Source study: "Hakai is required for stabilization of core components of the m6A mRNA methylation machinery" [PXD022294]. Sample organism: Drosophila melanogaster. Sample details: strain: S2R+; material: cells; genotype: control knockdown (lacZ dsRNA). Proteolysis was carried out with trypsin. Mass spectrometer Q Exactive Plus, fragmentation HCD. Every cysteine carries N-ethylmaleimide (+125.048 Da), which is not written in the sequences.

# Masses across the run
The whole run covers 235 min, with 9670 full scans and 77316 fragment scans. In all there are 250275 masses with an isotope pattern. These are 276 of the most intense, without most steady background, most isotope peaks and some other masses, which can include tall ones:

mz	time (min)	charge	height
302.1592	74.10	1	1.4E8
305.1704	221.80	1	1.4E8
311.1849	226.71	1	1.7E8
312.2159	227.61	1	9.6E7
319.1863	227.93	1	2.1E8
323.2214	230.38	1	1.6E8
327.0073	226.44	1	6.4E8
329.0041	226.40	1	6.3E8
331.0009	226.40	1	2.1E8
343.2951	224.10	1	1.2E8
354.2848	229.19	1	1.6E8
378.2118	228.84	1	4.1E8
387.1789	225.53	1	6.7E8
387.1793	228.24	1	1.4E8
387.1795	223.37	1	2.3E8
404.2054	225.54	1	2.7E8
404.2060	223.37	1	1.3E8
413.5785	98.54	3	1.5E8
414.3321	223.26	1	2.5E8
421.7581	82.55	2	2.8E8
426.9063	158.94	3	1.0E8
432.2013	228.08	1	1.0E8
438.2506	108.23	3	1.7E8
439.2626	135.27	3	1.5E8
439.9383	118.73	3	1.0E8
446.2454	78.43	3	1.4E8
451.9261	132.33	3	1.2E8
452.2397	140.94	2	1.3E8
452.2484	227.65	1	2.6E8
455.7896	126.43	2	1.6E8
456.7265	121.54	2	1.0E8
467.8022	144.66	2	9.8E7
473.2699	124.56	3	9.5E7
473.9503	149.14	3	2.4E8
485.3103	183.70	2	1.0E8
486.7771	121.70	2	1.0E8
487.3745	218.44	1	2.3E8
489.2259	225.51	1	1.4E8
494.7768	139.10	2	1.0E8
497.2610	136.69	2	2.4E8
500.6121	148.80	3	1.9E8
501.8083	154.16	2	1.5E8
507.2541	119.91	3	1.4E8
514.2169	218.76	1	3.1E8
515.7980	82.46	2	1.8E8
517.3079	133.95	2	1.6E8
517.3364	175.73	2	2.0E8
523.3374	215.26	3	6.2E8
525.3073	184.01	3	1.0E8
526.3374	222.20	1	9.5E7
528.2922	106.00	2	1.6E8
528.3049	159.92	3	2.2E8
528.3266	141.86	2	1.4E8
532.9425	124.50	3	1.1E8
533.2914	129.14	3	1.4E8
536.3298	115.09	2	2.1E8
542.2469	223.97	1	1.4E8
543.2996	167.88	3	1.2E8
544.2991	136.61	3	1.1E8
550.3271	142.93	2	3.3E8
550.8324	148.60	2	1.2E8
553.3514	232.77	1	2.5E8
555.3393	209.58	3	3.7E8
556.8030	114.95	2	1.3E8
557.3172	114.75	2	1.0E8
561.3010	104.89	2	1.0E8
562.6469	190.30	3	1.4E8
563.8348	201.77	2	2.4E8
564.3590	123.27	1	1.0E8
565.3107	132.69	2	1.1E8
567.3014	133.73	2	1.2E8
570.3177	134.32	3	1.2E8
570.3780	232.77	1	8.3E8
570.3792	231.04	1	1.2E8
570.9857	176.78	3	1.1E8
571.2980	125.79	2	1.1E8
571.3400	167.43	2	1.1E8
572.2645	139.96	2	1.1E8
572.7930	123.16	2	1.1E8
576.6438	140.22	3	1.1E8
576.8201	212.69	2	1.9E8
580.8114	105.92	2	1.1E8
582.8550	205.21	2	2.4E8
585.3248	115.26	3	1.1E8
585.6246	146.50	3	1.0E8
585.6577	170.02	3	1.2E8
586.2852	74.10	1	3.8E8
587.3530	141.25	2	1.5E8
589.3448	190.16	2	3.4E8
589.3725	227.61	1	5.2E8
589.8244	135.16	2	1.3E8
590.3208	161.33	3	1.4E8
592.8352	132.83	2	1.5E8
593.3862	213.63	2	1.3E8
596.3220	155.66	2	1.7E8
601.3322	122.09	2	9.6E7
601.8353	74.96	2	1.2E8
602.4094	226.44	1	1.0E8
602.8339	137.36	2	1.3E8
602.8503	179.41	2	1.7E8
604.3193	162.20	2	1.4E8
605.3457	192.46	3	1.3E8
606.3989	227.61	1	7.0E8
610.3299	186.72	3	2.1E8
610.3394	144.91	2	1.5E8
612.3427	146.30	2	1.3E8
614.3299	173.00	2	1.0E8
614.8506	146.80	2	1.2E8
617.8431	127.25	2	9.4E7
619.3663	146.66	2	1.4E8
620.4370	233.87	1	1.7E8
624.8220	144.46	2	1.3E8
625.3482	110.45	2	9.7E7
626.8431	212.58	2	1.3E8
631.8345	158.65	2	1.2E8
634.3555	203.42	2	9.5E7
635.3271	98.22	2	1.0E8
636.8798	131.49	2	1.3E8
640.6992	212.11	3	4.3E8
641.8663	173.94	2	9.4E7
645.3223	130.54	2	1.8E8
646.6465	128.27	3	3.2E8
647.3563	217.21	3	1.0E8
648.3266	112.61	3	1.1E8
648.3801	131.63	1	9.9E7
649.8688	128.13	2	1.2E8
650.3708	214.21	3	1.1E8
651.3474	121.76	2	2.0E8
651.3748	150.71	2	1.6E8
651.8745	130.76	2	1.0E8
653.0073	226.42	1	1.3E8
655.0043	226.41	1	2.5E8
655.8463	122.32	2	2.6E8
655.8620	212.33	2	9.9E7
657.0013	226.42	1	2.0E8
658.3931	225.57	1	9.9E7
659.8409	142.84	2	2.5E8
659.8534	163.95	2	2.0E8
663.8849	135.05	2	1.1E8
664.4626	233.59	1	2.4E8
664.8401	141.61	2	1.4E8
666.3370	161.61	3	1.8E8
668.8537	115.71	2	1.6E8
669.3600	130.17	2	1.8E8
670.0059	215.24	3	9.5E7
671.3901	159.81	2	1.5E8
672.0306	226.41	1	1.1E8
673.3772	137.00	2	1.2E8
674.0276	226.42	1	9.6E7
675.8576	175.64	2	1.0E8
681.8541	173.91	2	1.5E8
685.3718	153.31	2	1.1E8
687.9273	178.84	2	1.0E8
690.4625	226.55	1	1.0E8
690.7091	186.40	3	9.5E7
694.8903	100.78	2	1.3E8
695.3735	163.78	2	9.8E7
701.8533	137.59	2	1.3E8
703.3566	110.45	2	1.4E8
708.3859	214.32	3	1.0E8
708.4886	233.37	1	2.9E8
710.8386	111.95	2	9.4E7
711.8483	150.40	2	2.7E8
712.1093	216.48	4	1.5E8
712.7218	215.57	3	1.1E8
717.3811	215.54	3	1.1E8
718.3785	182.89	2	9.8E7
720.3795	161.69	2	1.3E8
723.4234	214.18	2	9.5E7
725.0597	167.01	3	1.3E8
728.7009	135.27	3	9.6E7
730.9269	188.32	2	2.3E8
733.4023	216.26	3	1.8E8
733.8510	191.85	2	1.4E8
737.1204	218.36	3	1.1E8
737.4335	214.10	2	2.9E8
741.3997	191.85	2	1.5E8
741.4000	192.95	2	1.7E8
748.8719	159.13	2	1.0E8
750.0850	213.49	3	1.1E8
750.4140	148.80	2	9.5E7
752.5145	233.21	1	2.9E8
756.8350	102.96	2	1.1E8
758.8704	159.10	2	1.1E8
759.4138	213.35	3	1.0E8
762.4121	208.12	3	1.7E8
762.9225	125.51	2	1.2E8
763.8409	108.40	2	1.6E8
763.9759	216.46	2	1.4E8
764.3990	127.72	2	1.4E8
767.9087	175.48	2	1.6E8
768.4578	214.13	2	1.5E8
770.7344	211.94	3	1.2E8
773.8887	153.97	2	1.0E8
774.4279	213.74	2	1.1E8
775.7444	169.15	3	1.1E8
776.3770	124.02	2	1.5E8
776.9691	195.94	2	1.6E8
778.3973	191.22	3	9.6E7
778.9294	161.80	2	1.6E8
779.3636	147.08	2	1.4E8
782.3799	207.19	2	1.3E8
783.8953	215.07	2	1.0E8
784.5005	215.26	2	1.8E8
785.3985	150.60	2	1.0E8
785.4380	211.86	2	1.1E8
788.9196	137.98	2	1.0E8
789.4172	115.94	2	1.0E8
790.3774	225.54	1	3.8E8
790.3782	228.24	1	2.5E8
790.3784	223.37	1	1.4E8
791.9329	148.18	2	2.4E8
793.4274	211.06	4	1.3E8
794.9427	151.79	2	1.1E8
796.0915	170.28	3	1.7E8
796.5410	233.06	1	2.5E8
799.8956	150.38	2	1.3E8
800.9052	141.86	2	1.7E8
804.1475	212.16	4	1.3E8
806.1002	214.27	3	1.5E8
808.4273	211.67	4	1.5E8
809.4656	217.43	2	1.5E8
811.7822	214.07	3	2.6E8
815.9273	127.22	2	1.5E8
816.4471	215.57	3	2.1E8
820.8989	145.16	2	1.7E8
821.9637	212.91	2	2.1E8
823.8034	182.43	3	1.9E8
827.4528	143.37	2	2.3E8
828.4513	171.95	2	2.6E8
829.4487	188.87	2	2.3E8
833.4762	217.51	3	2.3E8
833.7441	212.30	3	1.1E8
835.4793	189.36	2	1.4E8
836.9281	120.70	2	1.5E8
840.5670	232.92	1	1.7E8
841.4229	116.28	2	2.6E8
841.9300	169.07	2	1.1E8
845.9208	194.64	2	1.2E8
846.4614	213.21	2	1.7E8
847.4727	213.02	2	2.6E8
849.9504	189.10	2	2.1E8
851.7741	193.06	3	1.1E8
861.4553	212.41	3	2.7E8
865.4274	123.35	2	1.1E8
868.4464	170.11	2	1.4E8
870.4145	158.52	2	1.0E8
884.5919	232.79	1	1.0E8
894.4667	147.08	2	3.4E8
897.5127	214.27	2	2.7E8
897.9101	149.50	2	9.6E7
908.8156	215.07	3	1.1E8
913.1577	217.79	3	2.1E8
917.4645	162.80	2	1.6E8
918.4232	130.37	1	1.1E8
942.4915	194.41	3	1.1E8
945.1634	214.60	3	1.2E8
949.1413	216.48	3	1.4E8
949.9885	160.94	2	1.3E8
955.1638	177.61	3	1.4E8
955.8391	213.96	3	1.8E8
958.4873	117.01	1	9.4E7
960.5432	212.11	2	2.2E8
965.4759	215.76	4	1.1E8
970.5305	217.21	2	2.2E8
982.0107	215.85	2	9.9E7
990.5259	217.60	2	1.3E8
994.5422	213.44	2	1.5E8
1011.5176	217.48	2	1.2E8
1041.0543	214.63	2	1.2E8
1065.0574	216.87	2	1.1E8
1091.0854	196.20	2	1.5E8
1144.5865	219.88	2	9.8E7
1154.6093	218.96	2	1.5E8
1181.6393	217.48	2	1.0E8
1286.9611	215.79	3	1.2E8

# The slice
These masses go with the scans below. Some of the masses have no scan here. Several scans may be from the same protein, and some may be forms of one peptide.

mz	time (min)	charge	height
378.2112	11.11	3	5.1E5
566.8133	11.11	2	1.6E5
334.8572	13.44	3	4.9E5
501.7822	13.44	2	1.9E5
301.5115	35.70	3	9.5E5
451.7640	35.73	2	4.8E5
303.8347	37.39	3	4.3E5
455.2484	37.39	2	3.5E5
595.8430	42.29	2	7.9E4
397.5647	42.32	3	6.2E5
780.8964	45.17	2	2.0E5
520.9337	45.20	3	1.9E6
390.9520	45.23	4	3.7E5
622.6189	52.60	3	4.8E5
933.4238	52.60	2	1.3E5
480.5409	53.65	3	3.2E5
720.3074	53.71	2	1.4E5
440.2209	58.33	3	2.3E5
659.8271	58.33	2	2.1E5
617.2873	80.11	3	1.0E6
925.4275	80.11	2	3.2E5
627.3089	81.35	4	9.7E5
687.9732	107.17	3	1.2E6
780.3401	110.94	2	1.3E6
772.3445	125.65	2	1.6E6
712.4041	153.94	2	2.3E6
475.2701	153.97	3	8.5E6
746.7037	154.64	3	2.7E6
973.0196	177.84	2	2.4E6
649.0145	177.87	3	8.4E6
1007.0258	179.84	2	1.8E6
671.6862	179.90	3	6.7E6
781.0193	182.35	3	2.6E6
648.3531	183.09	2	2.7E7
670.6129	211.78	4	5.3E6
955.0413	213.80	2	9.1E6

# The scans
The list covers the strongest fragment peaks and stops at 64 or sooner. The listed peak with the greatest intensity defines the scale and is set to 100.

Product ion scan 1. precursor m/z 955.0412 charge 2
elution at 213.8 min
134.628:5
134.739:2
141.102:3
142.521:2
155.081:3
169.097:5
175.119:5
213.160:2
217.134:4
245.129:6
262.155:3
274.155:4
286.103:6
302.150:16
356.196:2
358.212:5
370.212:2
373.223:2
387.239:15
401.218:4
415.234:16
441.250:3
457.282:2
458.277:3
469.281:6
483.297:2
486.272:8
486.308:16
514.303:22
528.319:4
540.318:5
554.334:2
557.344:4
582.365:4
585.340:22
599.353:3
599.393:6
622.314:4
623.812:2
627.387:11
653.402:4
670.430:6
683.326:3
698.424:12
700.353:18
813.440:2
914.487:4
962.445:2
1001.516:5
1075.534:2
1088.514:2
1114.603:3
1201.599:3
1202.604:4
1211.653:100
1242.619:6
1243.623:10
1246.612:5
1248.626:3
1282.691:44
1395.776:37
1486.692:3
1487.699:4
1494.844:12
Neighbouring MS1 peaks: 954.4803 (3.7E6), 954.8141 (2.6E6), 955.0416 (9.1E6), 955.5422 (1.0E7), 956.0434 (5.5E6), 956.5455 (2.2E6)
First choice: GPFLVIAPLSTIPNWQR
Conf.: almost certain, 99%
Protein: Kismet, isoform C (kis, B7Z002)
Marked peaks: y1 175.119; y5 700.353; y6 813.440; y7 914.487; y8 1001.516; y9 1114.603; y10 1211.653; y11 1282.691; y12 1395.776; y13 1494.844; b2 155.081; b3 302.150; b4 415.234; b5 514.303; b6 627.387; b7 698.424; y5-NH3 683.326; a3 274.155; a4 387.239; a5 486.308; a6 599.393; a7 670.430; internal AP-CO 141.102; internal AP 169.097; internal LV 213.160; internal PF-CO 217.134; internal PF 245.129; internal PFL 358.212; internal PFLV 457.282

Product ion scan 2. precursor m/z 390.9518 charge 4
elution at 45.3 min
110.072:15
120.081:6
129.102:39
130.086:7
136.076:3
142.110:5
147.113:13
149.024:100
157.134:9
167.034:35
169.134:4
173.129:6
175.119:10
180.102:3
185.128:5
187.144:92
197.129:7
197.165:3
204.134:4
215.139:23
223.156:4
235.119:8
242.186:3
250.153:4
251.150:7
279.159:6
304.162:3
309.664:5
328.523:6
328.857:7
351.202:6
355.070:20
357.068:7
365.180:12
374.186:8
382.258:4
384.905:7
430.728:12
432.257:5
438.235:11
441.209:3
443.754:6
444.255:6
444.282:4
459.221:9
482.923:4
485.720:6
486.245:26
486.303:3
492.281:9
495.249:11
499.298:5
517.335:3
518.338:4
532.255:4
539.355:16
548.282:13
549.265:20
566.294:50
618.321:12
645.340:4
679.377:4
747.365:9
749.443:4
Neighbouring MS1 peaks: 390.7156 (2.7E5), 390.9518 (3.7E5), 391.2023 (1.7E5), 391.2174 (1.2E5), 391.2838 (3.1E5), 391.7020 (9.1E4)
First choice: NKESLEIEGEKER
Conf.: almost certain, 99%
Protein: Kismet, isoform C (kis, B7Z002)
Marked peaks: y1 175.119; y2 304.162; y3 432.257; y5 618.321; y5++ 309.664; y6 747.365; y6++ 374.186; y7++ 430.728; y8++ 495.249; y12+++ 482.923; b4 459.221; y6-H2O++ 365.180; y8-H2O++ 486.245; b4-H2O 441.209

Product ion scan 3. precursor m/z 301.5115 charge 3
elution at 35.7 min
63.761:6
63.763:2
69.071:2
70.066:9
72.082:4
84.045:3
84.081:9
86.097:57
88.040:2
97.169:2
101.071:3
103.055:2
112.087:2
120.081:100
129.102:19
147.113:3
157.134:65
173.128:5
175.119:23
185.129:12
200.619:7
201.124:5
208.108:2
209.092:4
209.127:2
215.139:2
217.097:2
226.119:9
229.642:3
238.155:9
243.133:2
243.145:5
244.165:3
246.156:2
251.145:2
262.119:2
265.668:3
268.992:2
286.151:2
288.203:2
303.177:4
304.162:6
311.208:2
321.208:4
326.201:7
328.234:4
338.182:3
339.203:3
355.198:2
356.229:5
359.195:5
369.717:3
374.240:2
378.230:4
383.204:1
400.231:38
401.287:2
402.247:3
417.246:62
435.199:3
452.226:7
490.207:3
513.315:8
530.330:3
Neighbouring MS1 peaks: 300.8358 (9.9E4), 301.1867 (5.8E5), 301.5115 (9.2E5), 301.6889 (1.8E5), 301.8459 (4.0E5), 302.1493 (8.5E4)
First choice: FNKIPQR
Conf.: almost certain, 99%
Protein: Kismet, isoform C (kis, B7Z002)
Marked peaks: y1 175.119; y2 303.177; y3 400.231; y3++ 200.619; y4 513.315; y5++ 321.208; y6++ 378.230; b2 262.119; y2-NH3 286.151; y3-NH3 383.204; y6-NH3++ 369.717; b4-H2O++ 243.145; internal PQ 226.119; internal IPQ 339.203; internal NKI 356.229; imm(P) 70.066; imm(Q-NH3) 84.045; imm(K-NH3) 84.081; imm(L/I) 86.097; imm(Q) 101.071; imm(R-NH3) 112.087; imm(F) 120.081

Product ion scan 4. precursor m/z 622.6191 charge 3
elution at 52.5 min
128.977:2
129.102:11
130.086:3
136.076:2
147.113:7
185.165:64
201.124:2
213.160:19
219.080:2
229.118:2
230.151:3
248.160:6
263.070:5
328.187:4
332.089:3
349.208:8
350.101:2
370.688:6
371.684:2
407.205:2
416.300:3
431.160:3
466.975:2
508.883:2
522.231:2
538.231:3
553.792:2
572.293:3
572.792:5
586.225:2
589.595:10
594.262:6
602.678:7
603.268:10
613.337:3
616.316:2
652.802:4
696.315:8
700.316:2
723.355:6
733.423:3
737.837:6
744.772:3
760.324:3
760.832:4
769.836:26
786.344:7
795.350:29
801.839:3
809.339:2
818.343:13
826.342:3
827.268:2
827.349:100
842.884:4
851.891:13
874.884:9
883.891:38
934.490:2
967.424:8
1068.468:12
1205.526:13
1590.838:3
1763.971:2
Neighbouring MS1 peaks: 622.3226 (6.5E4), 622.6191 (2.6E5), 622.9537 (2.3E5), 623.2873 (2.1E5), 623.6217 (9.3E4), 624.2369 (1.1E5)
First choice: VLDM[+15.9949]SVHTDETSGETTK
Conf.: almost certain, 99%
Protein: Kismet, isoform C (kis, B7Z002)
Marked peaks: y1 147.113; y2 248.160; y3 349.208; y7 723.355; y9 967.424; y10 1068.468; y11 1205.526; y11++ 603.268; y12++ 652.802; y13++ 696.315; y14++ 769.836; y15++ 827.349; y16++ 883.891; y16+++ 589.595; b2 213.160; b3 328.187; y1-H2O 129.102; y1-NH3 130.086; y2-H2O 230.151; y11-H2O++ 594.262; y14-CH4SO++ 737.837; y14-H2O++ 760.832; y15-CH4SO++ 795.350; y15-H2O++ 818.343; y16-CH4SO++ 851.891; y16-H2O++ 874.884; a2 185.165; internal LD-CO 201.124; internal LD 229.118; internal DM[+15.9949] 263.070; internal DM[+15.9949]S-H2O 332.089; internal DM[+15.9949]S 350.101

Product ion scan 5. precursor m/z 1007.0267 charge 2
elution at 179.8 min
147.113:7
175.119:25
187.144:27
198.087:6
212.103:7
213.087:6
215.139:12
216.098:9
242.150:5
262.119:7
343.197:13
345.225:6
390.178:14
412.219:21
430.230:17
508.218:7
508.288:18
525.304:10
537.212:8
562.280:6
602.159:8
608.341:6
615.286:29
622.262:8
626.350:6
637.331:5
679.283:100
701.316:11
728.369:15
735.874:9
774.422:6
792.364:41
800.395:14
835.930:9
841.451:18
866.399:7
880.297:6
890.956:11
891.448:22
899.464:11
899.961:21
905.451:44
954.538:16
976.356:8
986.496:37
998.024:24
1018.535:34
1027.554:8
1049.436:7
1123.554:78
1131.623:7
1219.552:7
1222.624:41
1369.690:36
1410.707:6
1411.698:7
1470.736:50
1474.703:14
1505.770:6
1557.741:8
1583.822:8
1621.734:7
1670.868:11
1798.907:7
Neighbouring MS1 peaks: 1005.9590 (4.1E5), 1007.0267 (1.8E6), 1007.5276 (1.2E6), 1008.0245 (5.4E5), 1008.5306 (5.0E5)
First choice: TIQSLTFVHSVYEYGIR
Conf.: almost certain, 99%
Protein: Kismet, isoform C (kis, B7Z002)
Marked peaks: y1 175.119; y3 345.225; y4 508.288; y5 637.331; y6 800.395; y7 899.464; y8 986.496; y9 1123.554; y9++ 562.280; y10 1222.624; y11 1369.690; y12 1470.736; y12++ 735.874; y13 1583.822; y14 1670.868; y14++ 835.930; y15 1798.907; y15++ 899.961; b2 215.139; b3 343.197; b4 430.230; b9 1027.554; b13 1505.770; y15-H2O++ 890.956; y15-NH3++ 891.448; b4-H2O 412.219; b5-H2O 525.304; b6-H2O 626.350; a2 187.144; parent-H2O++ 998.024; internal QS-H2O 198.087; internal QS 216.098; internal IQ 242.150
Probable second peptide in the scan: FNQM[+15.9949]CDILLIGNGM[+15.9949]ER, 2+, precursor 1005.96. Ions: b2 262.119; b3 390.178; y4 508.218; b4 537.212; y5 622.262; y6 679.283; y7 792.364; b6 880.297; y8 905.451; y9 1018.535; y10 1131.623; b9 1219.552; y12 1474.703; y13 1621.734

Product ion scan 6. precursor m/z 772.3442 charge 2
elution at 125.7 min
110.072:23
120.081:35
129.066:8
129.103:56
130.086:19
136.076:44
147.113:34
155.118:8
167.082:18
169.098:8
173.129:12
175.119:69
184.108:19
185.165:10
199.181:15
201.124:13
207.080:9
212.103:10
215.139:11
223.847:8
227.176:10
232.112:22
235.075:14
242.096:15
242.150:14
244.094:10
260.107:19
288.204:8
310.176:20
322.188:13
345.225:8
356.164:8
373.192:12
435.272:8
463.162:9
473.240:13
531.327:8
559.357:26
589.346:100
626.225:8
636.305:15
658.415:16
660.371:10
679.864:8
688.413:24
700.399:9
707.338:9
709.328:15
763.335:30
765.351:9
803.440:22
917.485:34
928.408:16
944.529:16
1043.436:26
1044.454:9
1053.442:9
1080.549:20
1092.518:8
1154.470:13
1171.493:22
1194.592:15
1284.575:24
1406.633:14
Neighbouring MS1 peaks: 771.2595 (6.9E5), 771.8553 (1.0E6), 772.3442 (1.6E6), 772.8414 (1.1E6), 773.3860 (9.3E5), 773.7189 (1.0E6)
First choice: QMIQDYEYYYK
Conf.: almost certain, 99%
Protein: Kismet, isoform C (kis, B7Z002)
Marked peaks: y1 147.113; y2 310.176; y3 473.240; y4 636.305; y5 765.351; y6 928.408; y7 1043.436; y8 1171.493; y9 1284.575; b2 260.107; b3 373.192; y1-H2O 129.103; y1-NH3 130.086; y8-NH3 1154.470; b2-H2O 242.096; b3-NH3 356.164; b8-H2O 1053.442; a2 232.112; parent-H2O++ 763.335; imm(Y) 136.076

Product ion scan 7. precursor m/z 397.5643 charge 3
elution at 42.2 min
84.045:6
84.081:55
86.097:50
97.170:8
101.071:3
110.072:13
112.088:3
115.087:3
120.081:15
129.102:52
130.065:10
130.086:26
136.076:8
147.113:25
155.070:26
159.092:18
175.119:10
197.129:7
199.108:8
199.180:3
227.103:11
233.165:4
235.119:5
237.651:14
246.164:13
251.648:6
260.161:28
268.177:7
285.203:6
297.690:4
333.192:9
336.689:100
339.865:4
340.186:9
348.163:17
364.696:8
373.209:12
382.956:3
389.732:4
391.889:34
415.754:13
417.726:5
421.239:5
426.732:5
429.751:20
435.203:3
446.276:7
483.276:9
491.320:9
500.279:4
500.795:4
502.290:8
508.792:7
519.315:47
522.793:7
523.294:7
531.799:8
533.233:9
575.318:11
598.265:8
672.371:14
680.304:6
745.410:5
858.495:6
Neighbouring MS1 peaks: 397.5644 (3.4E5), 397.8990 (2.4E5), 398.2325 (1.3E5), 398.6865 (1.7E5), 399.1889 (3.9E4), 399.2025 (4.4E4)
First choice: KRPHPELWK
Conf.: almost certain, 99%
Protein: Kismet, isoform C (kis, B7Z002)
Marked peaks: y1 147.113; y2 333.192; y3 446.276; y4 575.318; y5 672.371; y5++ 336.689; y8++ 531.799; b2 285.203; b4 519.315; b4++ 260.161; b6 745.410; b6++ 373.209; b7 858.495; b7++ 429.751; b8++ 522.793; y1-H2O 129.102; y1-NH3 130.086; b2-NH3 268.177; b4-NH3 502.290; b4-NH3++ 251.648; b6-NH3++ 364.696; b7-NH3++ 421.239; a4 491.320; parent-NH3+++ 391.889; internal PE-CO 199.108; internal PE 227.103; internal PH 235.119; internal PEL 340.186; imm(E-H2O) 84.045; imm(K-NH3) 84.081; imm(L/I) 86.097; imm(H) 110.072; imm(R-NH3) 112.088; imm(W) 159.092; b8++ 13C 523.294

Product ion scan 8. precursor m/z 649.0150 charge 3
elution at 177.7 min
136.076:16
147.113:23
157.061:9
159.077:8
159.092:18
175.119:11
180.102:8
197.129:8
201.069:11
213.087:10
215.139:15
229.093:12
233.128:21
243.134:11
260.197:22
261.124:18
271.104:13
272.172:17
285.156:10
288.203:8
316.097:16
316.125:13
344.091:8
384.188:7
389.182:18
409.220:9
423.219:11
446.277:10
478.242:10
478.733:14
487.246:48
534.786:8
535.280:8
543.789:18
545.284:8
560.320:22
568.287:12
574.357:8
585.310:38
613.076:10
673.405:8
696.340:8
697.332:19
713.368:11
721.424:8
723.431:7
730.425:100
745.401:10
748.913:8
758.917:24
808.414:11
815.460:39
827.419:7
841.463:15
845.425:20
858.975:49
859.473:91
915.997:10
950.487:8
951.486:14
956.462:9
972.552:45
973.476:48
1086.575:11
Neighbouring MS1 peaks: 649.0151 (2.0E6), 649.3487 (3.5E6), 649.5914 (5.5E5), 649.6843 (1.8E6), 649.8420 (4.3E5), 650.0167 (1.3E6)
First choice: GGNSLRPYQLEGLNWLK
Conf.: almost certain, 99%
Protein: Kismet, isoform C (kis, B7Z002)
Marked peaks: y1 147.113; y2 260.197; y3 446.277; y4 560.320; y5 673.405; y6 730.425; y7 859.473; y8 972.552; y12++ 758.917; y13++ 815.460; y14++ 858.975; y15++ 915.997; b3 229.093; b4 316.125; b6 585.310; b8 845.425; b8++ 423.219; b9++ 487.246; b10 1086.575; b10++ 543.789; y7-H2O 841.463; b6-NH3 568.287; b8-H2O 827.419; b9-NH3 956.462; b9-H2O++ 478.242; b9-NH3++ 478.733; b10-H2O++ 534.786; b10-NH3++ 535.280; internal LE-CO 215.139; internal PY-CO 233.128; internal LE 243.134; internal PY 261.124; internal GLN 285.156; internal PYQ 389.182; internal RPYQ 545.284; imm(Y) 136.076; imm(W) 159.092

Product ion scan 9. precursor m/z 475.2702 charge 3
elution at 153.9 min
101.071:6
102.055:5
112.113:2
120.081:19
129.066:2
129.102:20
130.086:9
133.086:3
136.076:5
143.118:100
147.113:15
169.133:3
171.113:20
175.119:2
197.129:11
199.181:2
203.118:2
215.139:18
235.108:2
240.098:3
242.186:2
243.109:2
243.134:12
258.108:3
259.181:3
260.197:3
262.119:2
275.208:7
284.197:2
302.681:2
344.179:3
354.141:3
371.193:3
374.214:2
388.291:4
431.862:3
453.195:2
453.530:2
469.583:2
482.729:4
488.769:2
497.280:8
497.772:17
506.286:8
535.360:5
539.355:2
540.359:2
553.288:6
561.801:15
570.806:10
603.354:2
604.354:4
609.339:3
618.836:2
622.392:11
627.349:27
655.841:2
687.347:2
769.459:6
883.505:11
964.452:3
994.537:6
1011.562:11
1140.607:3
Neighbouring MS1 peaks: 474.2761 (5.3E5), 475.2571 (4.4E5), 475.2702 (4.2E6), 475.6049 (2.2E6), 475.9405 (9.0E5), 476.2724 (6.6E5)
First choice: GILEQNFSFLKK
Conf.: almost certain, 99%
Protein: Kismet, isoform C (kis, B7Z002)
Marked peaks: y1 147.113; y2 275.208; y3 388.291; y4 535.360; y5 622.392; y6 769.459; y7 883.505; y8 1011.562; y8++ 506.286; y9 1140.607; y9++ 570.806; y10++ 627.349; b2 171.113; b3 284.197; y1-H2O 129.102; y1-NH3 130.086; y8-NH3 994.537; y8-H2O++ 497.280; y8-NH3++ 497.772; y9-H2O++ 561.801; y10-NH3++ 618.836; a2 143.118; internal LE-CO 215.139; internal FS 235.108; internal EQ-H2O 240.098; internal LK 242.186; internal QN 243.109; internal LE 243.134; internal EQ 258.108; internal NF 262.119; internal LEQ 371.193; imm(Q) 101.071; imm(E) 102.055; imm(F) 120.081

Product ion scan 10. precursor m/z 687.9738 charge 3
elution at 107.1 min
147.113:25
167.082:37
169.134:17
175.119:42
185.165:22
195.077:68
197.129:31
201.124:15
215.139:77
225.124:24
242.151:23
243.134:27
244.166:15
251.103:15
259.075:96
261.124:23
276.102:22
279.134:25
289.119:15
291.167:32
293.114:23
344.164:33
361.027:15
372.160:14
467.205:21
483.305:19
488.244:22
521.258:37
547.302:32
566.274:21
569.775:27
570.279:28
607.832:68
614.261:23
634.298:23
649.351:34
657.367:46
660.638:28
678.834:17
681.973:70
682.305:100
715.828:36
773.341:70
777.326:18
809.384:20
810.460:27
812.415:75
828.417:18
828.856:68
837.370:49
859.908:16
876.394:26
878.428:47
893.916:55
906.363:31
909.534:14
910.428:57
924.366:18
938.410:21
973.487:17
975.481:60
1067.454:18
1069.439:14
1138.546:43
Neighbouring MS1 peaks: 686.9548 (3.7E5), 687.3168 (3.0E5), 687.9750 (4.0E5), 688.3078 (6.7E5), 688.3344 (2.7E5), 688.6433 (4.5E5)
First choice: QM[+15.9949]IQDYEYYYKTESGK
Conf.: almost certain, 99%
Protein: Kismet, isoform C (kis, B7Z002)
Marked peaks: y1 147.113; y3 291.167; y5 521.258; y6 649.351; y7 812.415; y8 975.481; y8++ 488.244; y9 1138.546; y9++ 569.775; y10++ 634.298; y11++ 715.828; y12++ 773.341; y13++ 837.370; y14++ 893.916; b2 276.102; y13-NH3++ 828.856; b2-NH3 259.075; b3-NH3 372.160; b5-H2O 614.261; b6-H2O 777.326; b7-H2O 906.363; b8-H2O 1069.439; parent-H2O+++ 681.973; parent-NH3+++ 682.305; internal IQ 242.151; internal YE 293.114; y9++ 13C 570.279

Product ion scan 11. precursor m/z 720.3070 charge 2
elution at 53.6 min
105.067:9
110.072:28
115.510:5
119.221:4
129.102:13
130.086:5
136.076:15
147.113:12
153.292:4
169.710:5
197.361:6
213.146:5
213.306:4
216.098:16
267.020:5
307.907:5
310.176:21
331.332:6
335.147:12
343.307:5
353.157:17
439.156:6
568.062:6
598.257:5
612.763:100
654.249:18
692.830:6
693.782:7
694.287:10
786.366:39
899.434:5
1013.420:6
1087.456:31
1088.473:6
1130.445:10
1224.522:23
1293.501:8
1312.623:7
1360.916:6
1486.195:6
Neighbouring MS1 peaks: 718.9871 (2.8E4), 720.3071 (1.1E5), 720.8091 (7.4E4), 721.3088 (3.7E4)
First choice: SQHGEDPESYYK
Conf.: highly likely, 90%
Protein: Kismet, isoform C (kis, B7Z002)
Marked peaks: y1 147.113; y2 310.176; y6 786.366; y9 1087.456; y10 1224.522; y10++ 612.763; b2 216.098; b3 353.157; b6 654.249; b10 1130.445; b11 1293.501; y1-H2O 129.102; y1-NH3 130.086; y8-NH3 1013.420; b3-H2O 335.147; internal HGED 439.156; imm(H) 110.072; imm(Y) 136.076

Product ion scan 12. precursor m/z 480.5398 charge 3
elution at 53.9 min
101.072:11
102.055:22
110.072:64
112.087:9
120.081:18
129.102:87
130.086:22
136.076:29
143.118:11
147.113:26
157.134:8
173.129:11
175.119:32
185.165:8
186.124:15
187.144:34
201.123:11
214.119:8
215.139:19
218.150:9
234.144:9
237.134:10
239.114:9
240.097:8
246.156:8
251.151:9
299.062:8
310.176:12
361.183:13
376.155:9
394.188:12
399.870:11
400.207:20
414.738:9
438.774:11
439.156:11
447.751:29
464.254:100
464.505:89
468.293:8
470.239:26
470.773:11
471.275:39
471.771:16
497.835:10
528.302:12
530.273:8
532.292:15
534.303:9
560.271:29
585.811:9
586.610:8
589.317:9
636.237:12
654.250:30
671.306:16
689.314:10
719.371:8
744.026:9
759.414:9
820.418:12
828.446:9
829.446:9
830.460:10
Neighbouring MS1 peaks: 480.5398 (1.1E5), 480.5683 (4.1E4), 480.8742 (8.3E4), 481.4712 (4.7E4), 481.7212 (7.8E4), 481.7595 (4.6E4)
Same neutral mass as scan 11, in a different charge state and at about the same time. The peaks in common include that scan's b6, y1 and y2.
First choice: SQHGEDPESYYK
Conf.: highly likely, 90%
Protein: Kismet, isoform C (kis, B7Z002)
Marked peaks: y1 147.113; y2 310.176; y4 560.271; y5 689.314; b6 654.250; b7++ 376.155; y1-H2O 129.102; y1-NH3 130.086; y5-H2O 671.306; b6-H2O 636.237; internal HGED 439.156; imm(Q) 101.072; imm(E) 102.055; imm(H) 110.072; imm(Y) 136.076

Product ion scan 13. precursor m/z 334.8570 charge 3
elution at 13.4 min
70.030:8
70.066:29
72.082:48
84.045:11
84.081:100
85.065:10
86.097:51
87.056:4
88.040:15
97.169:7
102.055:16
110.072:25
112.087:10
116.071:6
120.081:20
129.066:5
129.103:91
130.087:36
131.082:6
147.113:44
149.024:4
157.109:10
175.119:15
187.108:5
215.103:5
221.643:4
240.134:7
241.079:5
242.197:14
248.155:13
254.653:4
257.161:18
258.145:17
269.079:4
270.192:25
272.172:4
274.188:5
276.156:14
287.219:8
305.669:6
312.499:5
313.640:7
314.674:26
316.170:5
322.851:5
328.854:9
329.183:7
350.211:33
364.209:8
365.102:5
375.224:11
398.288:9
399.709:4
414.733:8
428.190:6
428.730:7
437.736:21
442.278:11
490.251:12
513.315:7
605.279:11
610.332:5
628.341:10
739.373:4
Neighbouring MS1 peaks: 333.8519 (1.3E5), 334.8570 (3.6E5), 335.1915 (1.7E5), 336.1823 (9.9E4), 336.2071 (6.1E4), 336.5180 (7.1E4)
First choice: RLKDDVEK
Conf.: almost certain, 99%
Protein: Kismet, isoform C (kis, B7Z002)
Marked peaks: y1 147.113; y2 276.156; y3 375.224; y4 490.251; y5 605.279; b2 270.192; b3 398.288; b4 513.315; b4++ 257.161; b5 628.341; b5++ 314.674; b6++ 364.209; b7++ 428.730; y1-H2O 129.103; y1-NH3 130.087; y2-H2O 258.145; b4-H2O++ 248.155; b5-H2O 610.332; b5-H2O++ 305.669; a2 242.197; parent-H2O+++ 328.854; parent-NH3+++ 329.183; internal DV-CO 187.108; internal DV 215.103; imm(V) 72.082; imm(E-H2O) 84.045; imm(K-NH3) 84.081; imm(L/I) 86.097; imm(D) 88.040; imm(E) 102.055; imm(R-NH3) 112.087

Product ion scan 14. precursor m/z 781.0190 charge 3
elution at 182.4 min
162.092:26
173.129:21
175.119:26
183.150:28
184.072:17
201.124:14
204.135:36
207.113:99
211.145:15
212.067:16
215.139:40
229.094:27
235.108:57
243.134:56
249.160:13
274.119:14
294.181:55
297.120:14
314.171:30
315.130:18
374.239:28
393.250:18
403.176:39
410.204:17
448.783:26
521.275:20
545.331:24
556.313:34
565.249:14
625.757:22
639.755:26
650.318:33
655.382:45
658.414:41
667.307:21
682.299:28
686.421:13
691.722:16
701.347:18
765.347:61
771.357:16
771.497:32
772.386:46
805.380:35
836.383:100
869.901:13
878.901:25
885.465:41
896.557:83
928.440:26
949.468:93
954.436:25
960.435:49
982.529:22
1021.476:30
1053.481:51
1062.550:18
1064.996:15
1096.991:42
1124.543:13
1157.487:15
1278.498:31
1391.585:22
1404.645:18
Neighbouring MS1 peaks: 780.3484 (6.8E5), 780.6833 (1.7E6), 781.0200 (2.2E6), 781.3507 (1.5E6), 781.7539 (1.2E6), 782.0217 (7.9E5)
First choice: FSWYNTHNCILADEM[+15.9949]GLGK with an M+1 precursor
Conf.: almost certain, 99%
Protein: Kismet, isoform C (kis, B7Z002)
Marked peaks: y2 204.135; y4 374.239; y5 521.275; y6 650.318; y7 765.347; y8 836.383; y9 949.468; y10 1062.550; y12 1404.645; y13++ 771.357; y15++ 878.901; y16++ 960.435; y17++ 1053.481; y18++ 1096.991; b2 235.108; b9 1278.498; b9++ 639.755; b10 1391.585; y7-CH4SO 701.347; y8-CH4SO 772.386; y9-CH4SO 885.465; y15-H2O++ 869.901; y16-CH4SO++ 928.440; y17-CH4SO++ 1021.476; y18-CH4SO++ 1064.996; b3-H2O 403.176; a2 207.113; internal SW 274.119

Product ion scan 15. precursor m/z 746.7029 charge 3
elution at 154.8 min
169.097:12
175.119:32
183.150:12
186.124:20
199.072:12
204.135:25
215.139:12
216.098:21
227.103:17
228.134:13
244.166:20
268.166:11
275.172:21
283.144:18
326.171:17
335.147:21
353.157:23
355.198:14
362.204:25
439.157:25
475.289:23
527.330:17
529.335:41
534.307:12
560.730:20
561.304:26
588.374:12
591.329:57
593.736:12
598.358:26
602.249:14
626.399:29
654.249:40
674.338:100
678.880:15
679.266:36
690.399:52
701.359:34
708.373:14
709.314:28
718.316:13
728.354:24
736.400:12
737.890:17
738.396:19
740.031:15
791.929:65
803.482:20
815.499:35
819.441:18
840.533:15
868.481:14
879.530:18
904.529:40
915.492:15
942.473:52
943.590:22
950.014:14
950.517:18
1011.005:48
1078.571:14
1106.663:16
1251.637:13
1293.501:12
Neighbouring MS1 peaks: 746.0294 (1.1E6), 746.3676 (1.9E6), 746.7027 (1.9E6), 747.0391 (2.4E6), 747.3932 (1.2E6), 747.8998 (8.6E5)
First choice: SQHGEDPESYYKNLILSAGK with an M+2 precursor
Conf.: almost certain, 99%
Protein: Kismet, isoform C (kis, B7Z002)
Marked peaks: y2 204.135; y3 275.172; y4 362.204; y5 475.289; y6 588.374; y8 815.499; y9 943.590; y10 1106.663; y12++ 678.880; y14++ 791.929; y17++ 942.473; y18++ 1011.005; y18+++ 674.338; b2 216.098; b3 353.157; b6 654.249; b11 1293.501; y2-H2O 186.124; b2-NH3 199.072; b3-H2O 335.147; parent-H2O+++ 740.031; internal HGED 439.157

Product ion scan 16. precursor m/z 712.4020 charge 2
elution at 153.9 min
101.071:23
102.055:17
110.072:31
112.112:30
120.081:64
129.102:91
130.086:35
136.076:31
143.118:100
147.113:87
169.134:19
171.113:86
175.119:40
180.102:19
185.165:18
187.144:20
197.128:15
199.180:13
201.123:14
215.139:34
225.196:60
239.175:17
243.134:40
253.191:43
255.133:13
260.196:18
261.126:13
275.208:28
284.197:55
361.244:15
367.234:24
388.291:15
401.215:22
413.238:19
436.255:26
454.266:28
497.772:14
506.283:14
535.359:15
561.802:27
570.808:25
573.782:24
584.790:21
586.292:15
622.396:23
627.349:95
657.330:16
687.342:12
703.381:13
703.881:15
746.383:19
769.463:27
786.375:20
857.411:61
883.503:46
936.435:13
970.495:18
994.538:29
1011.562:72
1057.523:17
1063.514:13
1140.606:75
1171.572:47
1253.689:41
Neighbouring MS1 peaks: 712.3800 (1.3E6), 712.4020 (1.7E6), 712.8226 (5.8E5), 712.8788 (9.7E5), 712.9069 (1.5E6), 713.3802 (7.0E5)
Same neutral mass as scan 9, at another charge and at about the same time. Recurring here: that scan's y5, y6, y7, y8, y8++, y9, y9++ and y10++.
First choice: GILEQNFSFLKK
Conf.: almost certain, 99%
Protein: Kismet, isoform C (kis, B7Z002)
Marked peaks: y1 147.113; y2 275.208; y3 388.291; y4 535.359; y5 622.396; y6 769.463; y7 883.503; y8 1011.562; y8++ 506.283; y9 1140.606; y9++ 570.808; y10 1253.689; y10++ 627.349; b2 171.113; b3 284.197; b4 413.238; y1-H2O 129.102; y1-NH3 130.086; y8-NH3 994.538; y8-NH3++ 497.772; y9-H2O++ 561.802; a2 143.118; internal LE-CO 215.139; internal LE 243.134; imm(Q) 101.071; imm(E) 102.055; imm(F) 120.081

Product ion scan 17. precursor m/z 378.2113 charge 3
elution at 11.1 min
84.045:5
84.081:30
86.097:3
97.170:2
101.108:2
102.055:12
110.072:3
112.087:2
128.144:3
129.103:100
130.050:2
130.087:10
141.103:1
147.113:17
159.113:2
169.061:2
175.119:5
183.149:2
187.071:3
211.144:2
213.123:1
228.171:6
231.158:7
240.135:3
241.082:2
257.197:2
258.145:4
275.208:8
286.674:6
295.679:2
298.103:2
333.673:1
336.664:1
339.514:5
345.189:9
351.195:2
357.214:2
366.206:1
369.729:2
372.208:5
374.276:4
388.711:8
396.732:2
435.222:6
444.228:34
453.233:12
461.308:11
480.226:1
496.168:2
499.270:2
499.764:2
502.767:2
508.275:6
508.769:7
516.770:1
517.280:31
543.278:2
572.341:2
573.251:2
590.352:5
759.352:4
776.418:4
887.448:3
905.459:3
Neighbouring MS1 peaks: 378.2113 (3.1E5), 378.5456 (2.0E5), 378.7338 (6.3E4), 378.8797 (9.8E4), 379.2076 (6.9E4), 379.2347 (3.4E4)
First choice: VKEGEESVKK
Conf.: almost certain, 99%
Protein: Kismet, isoform C (kis, B7Z002)
Marked peaks: y1 147.113; y2 275.208; y3 374.276; y4 461.308; y4++ 231.158; y5 590.352; y5++ 295.679; y7 776.418; y7++ 388.711; y8 905.459; y8++ 453.233; y9++ 517.280; y9+++ 345.189; b2 228.171; b3 357.214; b5 543.278; b6++ 336.664; b7 759.352; y1-H2O 129.103; y1-NH3 130.087; y2-H2O 257.197; y5-H2O 572.341; y5-H2O++ 286.674; y6-H2O++ 351.195; y8-H2O 887.448; y8-H2O++ 444.228; y9-H2O++ 508.275; y9-NH3++ 508.769; b2-NH3 211.144; parent-H2O+++ 372.208; internal EG-H2O 169.061; internal EG 187.071; internal KE-H2O 240.135; internal KE 258.145; imm(E-H2O) 84.045; imm(K-NH3) 84.081; imm(K) 101.108; imm(E) 102.055

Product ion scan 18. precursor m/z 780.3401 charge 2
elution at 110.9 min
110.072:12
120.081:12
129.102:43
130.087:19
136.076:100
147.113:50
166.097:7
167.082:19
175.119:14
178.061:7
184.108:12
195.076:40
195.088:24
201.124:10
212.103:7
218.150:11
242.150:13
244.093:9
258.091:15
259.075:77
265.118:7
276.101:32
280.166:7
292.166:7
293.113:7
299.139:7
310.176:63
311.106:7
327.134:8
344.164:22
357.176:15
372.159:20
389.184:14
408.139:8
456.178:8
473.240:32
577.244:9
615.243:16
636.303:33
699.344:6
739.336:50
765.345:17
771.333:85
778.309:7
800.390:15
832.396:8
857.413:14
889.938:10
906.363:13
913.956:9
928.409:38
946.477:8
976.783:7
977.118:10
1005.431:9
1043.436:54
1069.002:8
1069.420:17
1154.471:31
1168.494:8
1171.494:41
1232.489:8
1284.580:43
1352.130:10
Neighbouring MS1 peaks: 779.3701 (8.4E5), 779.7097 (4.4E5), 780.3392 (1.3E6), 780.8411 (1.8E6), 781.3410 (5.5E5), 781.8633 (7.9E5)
Relative to scan 6, the neutral mass is about 15.99 Da heavier. The peaks in common include scan 6's y2, y3, y4, y5, y6, y7, y8 and y9. Moved by the same mass: scan 6's b2 to 276.101, b3 to 389.184.
First choice: QM[+15.9949]IQDYEYYYK
Conf.: almost certain, 99%
Protein: Kismet, isoform C (kis, B7Z002)
Marked peaks: y1 147.113; y2 310.176; y3 473.240; y4 636.303; y5 765.345; y6 928.409; y7 1043.436; y8 1171.494; y9 1284.580; b2 276.101; b3 389.184; y1-H2O 129.102; y1-NH3 130.087; y2-H2O 292.166; y8-NH3 1154.471; y8-H2O++ 577.244; b2-CH4SO 212.103; b2-H2O 258.091; b2-NH3 259.075; b3-NH3 372.159; b5-NH3 615.243; b6-NH3 778.309; b7-H2O 906.363; b8-H2O 1069.420; b9-H2O 1232.489; parent-H2O++ 771.333; internal IQ 242.150; internal QD 244.093; internal YE-CO 265.118; internal YE 293.113; internal YY-CO 299.139; internal YY 327.134; internal IQD 357.176; internal DYE 408.139; internal YEY 456.178; imm(Y) 136.076

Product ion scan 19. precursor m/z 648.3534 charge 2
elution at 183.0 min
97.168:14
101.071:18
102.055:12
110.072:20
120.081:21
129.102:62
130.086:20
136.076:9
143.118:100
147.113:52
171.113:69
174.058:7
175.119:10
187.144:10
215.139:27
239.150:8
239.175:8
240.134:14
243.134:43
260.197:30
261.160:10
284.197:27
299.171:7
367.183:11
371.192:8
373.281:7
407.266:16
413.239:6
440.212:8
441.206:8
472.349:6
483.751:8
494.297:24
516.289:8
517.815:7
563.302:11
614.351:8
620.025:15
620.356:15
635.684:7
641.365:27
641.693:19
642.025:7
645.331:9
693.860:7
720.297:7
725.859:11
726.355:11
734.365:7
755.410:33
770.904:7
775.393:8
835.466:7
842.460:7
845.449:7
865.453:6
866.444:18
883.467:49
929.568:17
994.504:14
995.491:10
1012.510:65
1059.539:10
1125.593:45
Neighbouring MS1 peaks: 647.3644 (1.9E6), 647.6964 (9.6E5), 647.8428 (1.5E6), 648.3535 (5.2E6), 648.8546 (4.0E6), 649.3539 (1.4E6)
Compared with scan 9, this peptide measures about 128.10 Da lighter. Recurring here: that scan's b2, b3 and y1. Shifted by that mass: scan 9's y3 to 260.197 (y2 here), y4 to 407.266 (y3 here), y5 to 494.297 (y4 here), y6 to 641.365 (y5 here), y7 to 755.410 (y6 here).
First choice: GILEQNFSFLK
Conf.: almost certain, 99%
Protein: Kismet, isoform C (kis, B7Z002)
Marked peaks: y1 147.113; y2 260.197; y3 407.266; y4 494.297; y5 641.365; y6 755.410; y7 883.467; y8 1012.510; y9 1125.593; y9++ 563.302; b2 171.113; b3 284.197; b4 413.239; y1-H2O 129.102; y1-NH3 130.086; y7-H2O 865.453; y7-NH3 866.444; y8-H2O 994.504; y8-NH3 995.491; a2 143.118; internal LE-CO 215.139; internal LE 243.134; internal FL 261.160; internal LEQ 371.192; imm(Q) 101.071; imm(E) 102.055; imm(F) 120.081

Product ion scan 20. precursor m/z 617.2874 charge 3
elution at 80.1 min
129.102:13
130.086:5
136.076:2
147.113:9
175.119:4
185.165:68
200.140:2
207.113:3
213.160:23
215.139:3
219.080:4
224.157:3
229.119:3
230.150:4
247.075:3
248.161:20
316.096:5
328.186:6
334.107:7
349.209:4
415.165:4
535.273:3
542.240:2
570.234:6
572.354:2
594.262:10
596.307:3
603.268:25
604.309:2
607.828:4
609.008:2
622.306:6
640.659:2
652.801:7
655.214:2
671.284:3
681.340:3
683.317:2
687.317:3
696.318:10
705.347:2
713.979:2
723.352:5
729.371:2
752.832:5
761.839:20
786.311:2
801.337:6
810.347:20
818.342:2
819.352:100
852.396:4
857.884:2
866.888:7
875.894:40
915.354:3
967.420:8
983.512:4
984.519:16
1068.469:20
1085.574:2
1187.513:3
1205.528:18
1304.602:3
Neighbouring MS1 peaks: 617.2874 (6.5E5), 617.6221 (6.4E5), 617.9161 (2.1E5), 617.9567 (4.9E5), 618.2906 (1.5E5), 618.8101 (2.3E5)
Relative to scan 4, this peptide measures about 16.00 Da lighter. Recurring here: scan 4's y3, y7, y9, y10, y11, y11++, y12++ and y13++. Moved by the same mass, divided by the ion's charge: scan 4's y14++ to 761.839, y15++ to 819.352, y16++ to 875.894.
First choice: VLDMSVHTDETSGETTK
Conf.: almost certain, 99%
Protein: Kismet, isoform C (kis, B7Z002)
Marked peaks: y1 147.113; y2 248.161; y3 349.209; y5 535.273; y6 622.306; y7 723.352; y8 852.396; y9 967.420; y10 1068.469; y11 1205.528; y11++ 603.268; y12 1304.602; y12++ 652.801; y13++ 696.318; y14++ 761.839; y15++ 819.352; y16++ 875.894; b2 213.160; b3 328.186; y1-H2O 129.102; y1-NH3 130.086; y2-H2O 230.150; y7-H2O 705.347; y11-H2O 1187.513; y11-H2O++ 594.262; y13-H2O++ 687.317; y14-H2O++ 752.832; y15-H2O++ 810.347; y16-H2O++ 866.888; a2 185.165; internal MS 219.080; internal LD 229.119; internal DM 247.075; internal DMS-H2O 316.096; internal DMS 334.107

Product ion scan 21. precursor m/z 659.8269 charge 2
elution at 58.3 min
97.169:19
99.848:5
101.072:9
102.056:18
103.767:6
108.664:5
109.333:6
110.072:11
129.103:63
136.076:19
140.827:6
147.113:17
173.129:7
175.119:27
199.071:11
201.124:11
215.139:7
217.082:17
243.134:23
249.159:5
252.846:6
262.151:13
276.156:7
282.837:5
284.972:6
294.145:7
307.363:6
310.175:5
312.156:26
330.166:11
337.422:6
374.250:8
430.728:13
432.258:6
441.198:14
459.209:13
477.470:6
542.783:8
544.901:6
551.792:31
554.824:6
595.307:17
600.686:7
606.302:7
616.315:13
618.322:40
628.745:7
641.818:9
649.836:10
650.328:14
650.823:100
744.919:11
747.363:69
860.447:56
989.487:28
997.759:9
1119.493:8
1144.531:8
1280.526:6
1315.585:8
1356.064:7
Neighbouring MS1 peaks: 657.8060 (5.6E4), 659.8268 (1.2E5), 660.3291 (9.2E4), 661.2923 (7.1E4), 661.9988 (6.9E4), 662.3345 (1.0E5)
Against scan 2, the neutral mass is about 242.14 Da lighter. Shared peaks include scan 2's y1, y3, y5, y6 and y7++. Shifted by that mass: that scan's b4 to 217.082 (b2 here).
First choice: ESLEIEGEKER
Conf.: almost certain, 99%
Protein: Kismet, isoform C (kis, B7Z002)
Marked peaks: y1 175.119; y3 432.258; y5 618.322; y6 747.363; y7 860.447; y7++ 430.728; y8 989.487; y9++ 551.792; y10++ 595.307; b2 217.082; b3 330.166; b4 459.209; b10 1144.531; y9-H2O++ 542.783; b2-H2O 199.071; b3-H2O 312.156; b4-H2O 441.198; a1 102.056; parent-H2O++ 650.823; internal SL-CO 173.129; internal SL 201.124; internal LE-CO 215.139; internal LE 243.134

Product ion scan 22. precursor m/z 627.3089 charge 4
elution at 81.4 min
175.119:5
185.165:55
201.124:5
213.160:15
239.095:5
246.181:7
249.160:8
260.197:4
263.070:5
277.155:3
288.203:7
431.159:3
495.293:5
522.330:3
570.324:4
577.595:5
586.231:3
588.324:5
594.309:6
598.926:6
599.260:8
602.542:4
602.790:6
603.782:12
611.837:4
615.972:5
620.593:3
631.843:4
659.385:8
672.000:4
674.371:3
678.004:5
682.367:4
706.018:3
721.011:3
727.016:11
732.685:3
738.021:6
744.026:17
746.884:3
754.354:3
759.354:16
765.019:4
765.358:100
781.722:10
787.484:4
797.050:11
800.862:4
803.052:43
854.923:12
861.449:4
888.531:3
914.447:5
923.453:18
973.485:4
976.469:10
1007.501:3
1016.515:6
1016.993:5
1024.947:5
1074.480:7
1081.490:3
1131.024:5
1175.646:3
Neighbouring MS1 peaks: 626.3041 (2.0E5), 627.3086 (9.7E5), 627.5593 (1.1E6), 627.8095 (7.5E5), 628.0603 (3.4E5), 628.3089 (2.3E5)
Compared with scan 4, the neutral mass is about 640.37 Da heavier. Recurring here: scan 4's b2. Shifted by that mass, divided by the ion's charge: that scan's y1 to 787.484 (y6 here), y2 to 888.531 (y7 here), y11++ to 923.453 (y16++ here), y16+++ to 803.052 (y21+++ here).
First choice: VLDM[+15.9949]SVHTDETSGETTKHYLVK
Conf.: almost certain, 99%
Protein: Kismet, isoform C (kis, B7Z002)
Marked peaks: y2 246.181; y4 522.330; y5 659.385; y6 787.484; y7 888.531; y8++ 495.293; y10 1175.646; y10++ 588.324; y11++ 631.843; y12++ 682.367; y13++ 746.884; y15++ 854.923; y16++ 923.453; y16+++ 615.972; y18+++ 678.004; y19+++ 727.016; y20+++ 765.358; y21+++ 803.052; y21++++ 602.542; b2 213.160; b19++ 1074.480; b20++ 1131.024; b20+++ 754.354; y16-H2O++ 914.447; y18-H2O++ 1007.501; a2 185.165; internal YL-CO 249.160; internal DM[+15.9949] 263.070; internal YL 277.155; y21++++ 13C 602.790

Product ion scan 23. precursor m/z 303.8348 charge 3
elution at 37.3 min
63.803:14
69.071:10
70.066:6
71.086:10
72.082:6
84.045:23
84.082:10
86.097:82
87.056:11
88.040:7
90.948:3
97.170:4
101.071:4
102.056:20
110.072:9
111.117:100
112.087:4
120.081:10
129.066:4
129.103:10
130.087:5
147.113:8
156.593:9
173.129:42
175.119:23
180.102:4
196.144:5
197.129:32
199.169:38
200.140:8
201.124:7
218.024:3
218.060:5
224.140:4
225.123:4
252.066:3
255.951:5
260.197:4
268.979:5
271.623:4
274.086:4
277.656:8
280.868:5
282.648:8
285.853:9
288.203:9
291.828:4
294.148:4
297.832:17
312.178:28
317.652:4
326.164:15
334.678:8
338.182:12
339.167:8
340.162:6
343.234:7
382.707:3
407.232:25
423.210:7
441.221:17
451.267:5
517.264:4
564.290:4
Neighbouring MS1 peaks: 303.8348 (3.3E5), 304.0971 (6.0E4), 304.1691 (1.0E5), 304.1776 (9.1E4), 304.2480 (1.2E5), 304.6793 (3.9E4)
First choice: QLNLEHR
Conf.: almost certain, 99%
Protein: Kismet, isoform C (kis, B7Z002)
Marked peaks: y1 175.119; y2 312.178; y2++ 156.593; y3 441.221; y4++ 277.656; y5++ 334.678; y3-H2O 423.210; y5-NH3++ 326.164; y6-NH3++ 382.707; b2-H2O 224.140; b2-NH3 225.123; b3-H2O 338.182; b3-NH3 339.167; b4-H2O 451.267; a1 101.071; parent-H2O+++ 297.832; imm(E-H2O) 84.045; imm(L/I) 86.097; imm(N) 87.056; imm(E) 102.056; imm(H) 110.072; imm(R-NH3) 112.087

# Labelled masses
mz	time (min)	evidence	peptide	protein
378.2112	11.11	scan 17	VKEGEESVKK	kis
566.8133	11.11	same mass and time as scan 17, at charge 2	VKEGEESVKK	kis
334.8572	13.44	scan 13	RLKDDVEK	kis
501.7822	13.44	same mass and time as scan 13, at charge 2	RLKDDVEK	kis
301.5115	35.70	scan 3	FNKIPQR	kis
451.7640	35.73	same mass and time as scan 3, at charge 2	FNKIPQR	kis
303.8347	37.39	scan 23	QLNLEHR	kis
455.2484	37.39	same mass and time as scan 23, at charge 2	QLNLEHR	kis
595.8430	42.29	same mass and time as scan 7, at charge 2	KRPHPELWK	kis
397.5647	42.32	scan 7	KRPHPELWK	kis
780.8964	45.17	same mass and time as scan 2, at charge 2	NKESLEIEGEKER	kis
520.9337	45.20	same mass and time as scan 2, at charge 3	NKESLEIEGEKER	kis
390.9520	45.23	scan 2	NKESLEIEGEKER	kis
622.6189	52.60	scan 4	VLDM[+15.9949]SVHTDETSGETTK	kis
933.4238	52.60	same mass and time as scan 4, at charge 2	VLDM[+15.9949]SVHTDETSGETTK	kis
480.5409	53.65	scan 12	SQHGEDPESYYK	kis
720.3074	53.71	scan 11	SQHGEDPESYYK	kis
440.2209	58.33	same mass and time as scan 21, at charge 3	ESLEIEGEKER	kis
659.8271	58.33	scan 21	ESLEIEGEKER	kis
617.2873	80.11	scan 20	VLDMSVHTDETSGETTK	kis
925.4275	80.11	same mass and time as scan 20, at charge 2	VLDMSVHTDETSGETTK	kis
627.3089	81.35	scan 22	VLDM[+15.9949]SVHTDETSGETTKHYLVK	kis
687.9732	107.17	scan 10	QM[+15.9949]IQDYEYYYKTESGK	kis
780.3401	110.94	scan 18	QM[+15.9949]IQDYEYYYK	kis
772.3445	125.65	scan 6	QMIQDYEYYYK	kis
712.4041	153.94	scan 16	GILEQNFSFLKK	kis
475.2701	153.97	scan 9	GILEQNFSFLKK	kis
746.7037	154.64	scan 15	SQHGEDPESYYKNLILSAGK with an M+2 precursor	kis
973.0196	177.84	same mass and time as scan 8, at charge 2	GGNSLRPYQLEGLNWLK	kis
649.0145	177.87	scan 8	GGNSLRPYQLEGLNWLK	kis
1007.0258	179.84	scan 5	TIQSLTFVHSVYEYGIR	kis
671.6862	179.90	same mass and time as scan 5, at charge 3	TIQSLTFVHSVYEYGIR	kis
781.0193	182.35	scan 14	FSWYNTHNCILADEM[+15.9949]GLGK with an M+1 precursor	kis
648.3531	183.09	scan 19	GILEQNFSFLK	kis
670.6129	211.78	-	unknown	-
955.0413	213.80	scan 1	GPFLVIAPLSTIPNWQR	kis

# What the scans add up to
- Scans 1, 2, 3, 4, 5, 6, 7, 8, 9, 10, 11, 12, 13, 14, 15, 16, 17, 18, 19, 20, 21, 22 and 23: 19 peptides of Kismet, isoform C (kis, B7Z002). These scans cover residues 1836-1858, 1945-1966, 1994-2000, 2007-2015, 2025-2094, 2115-2130, 2184-2190, 2250-2257, 2281-2292 and 2332-2351 of its 5517 residues.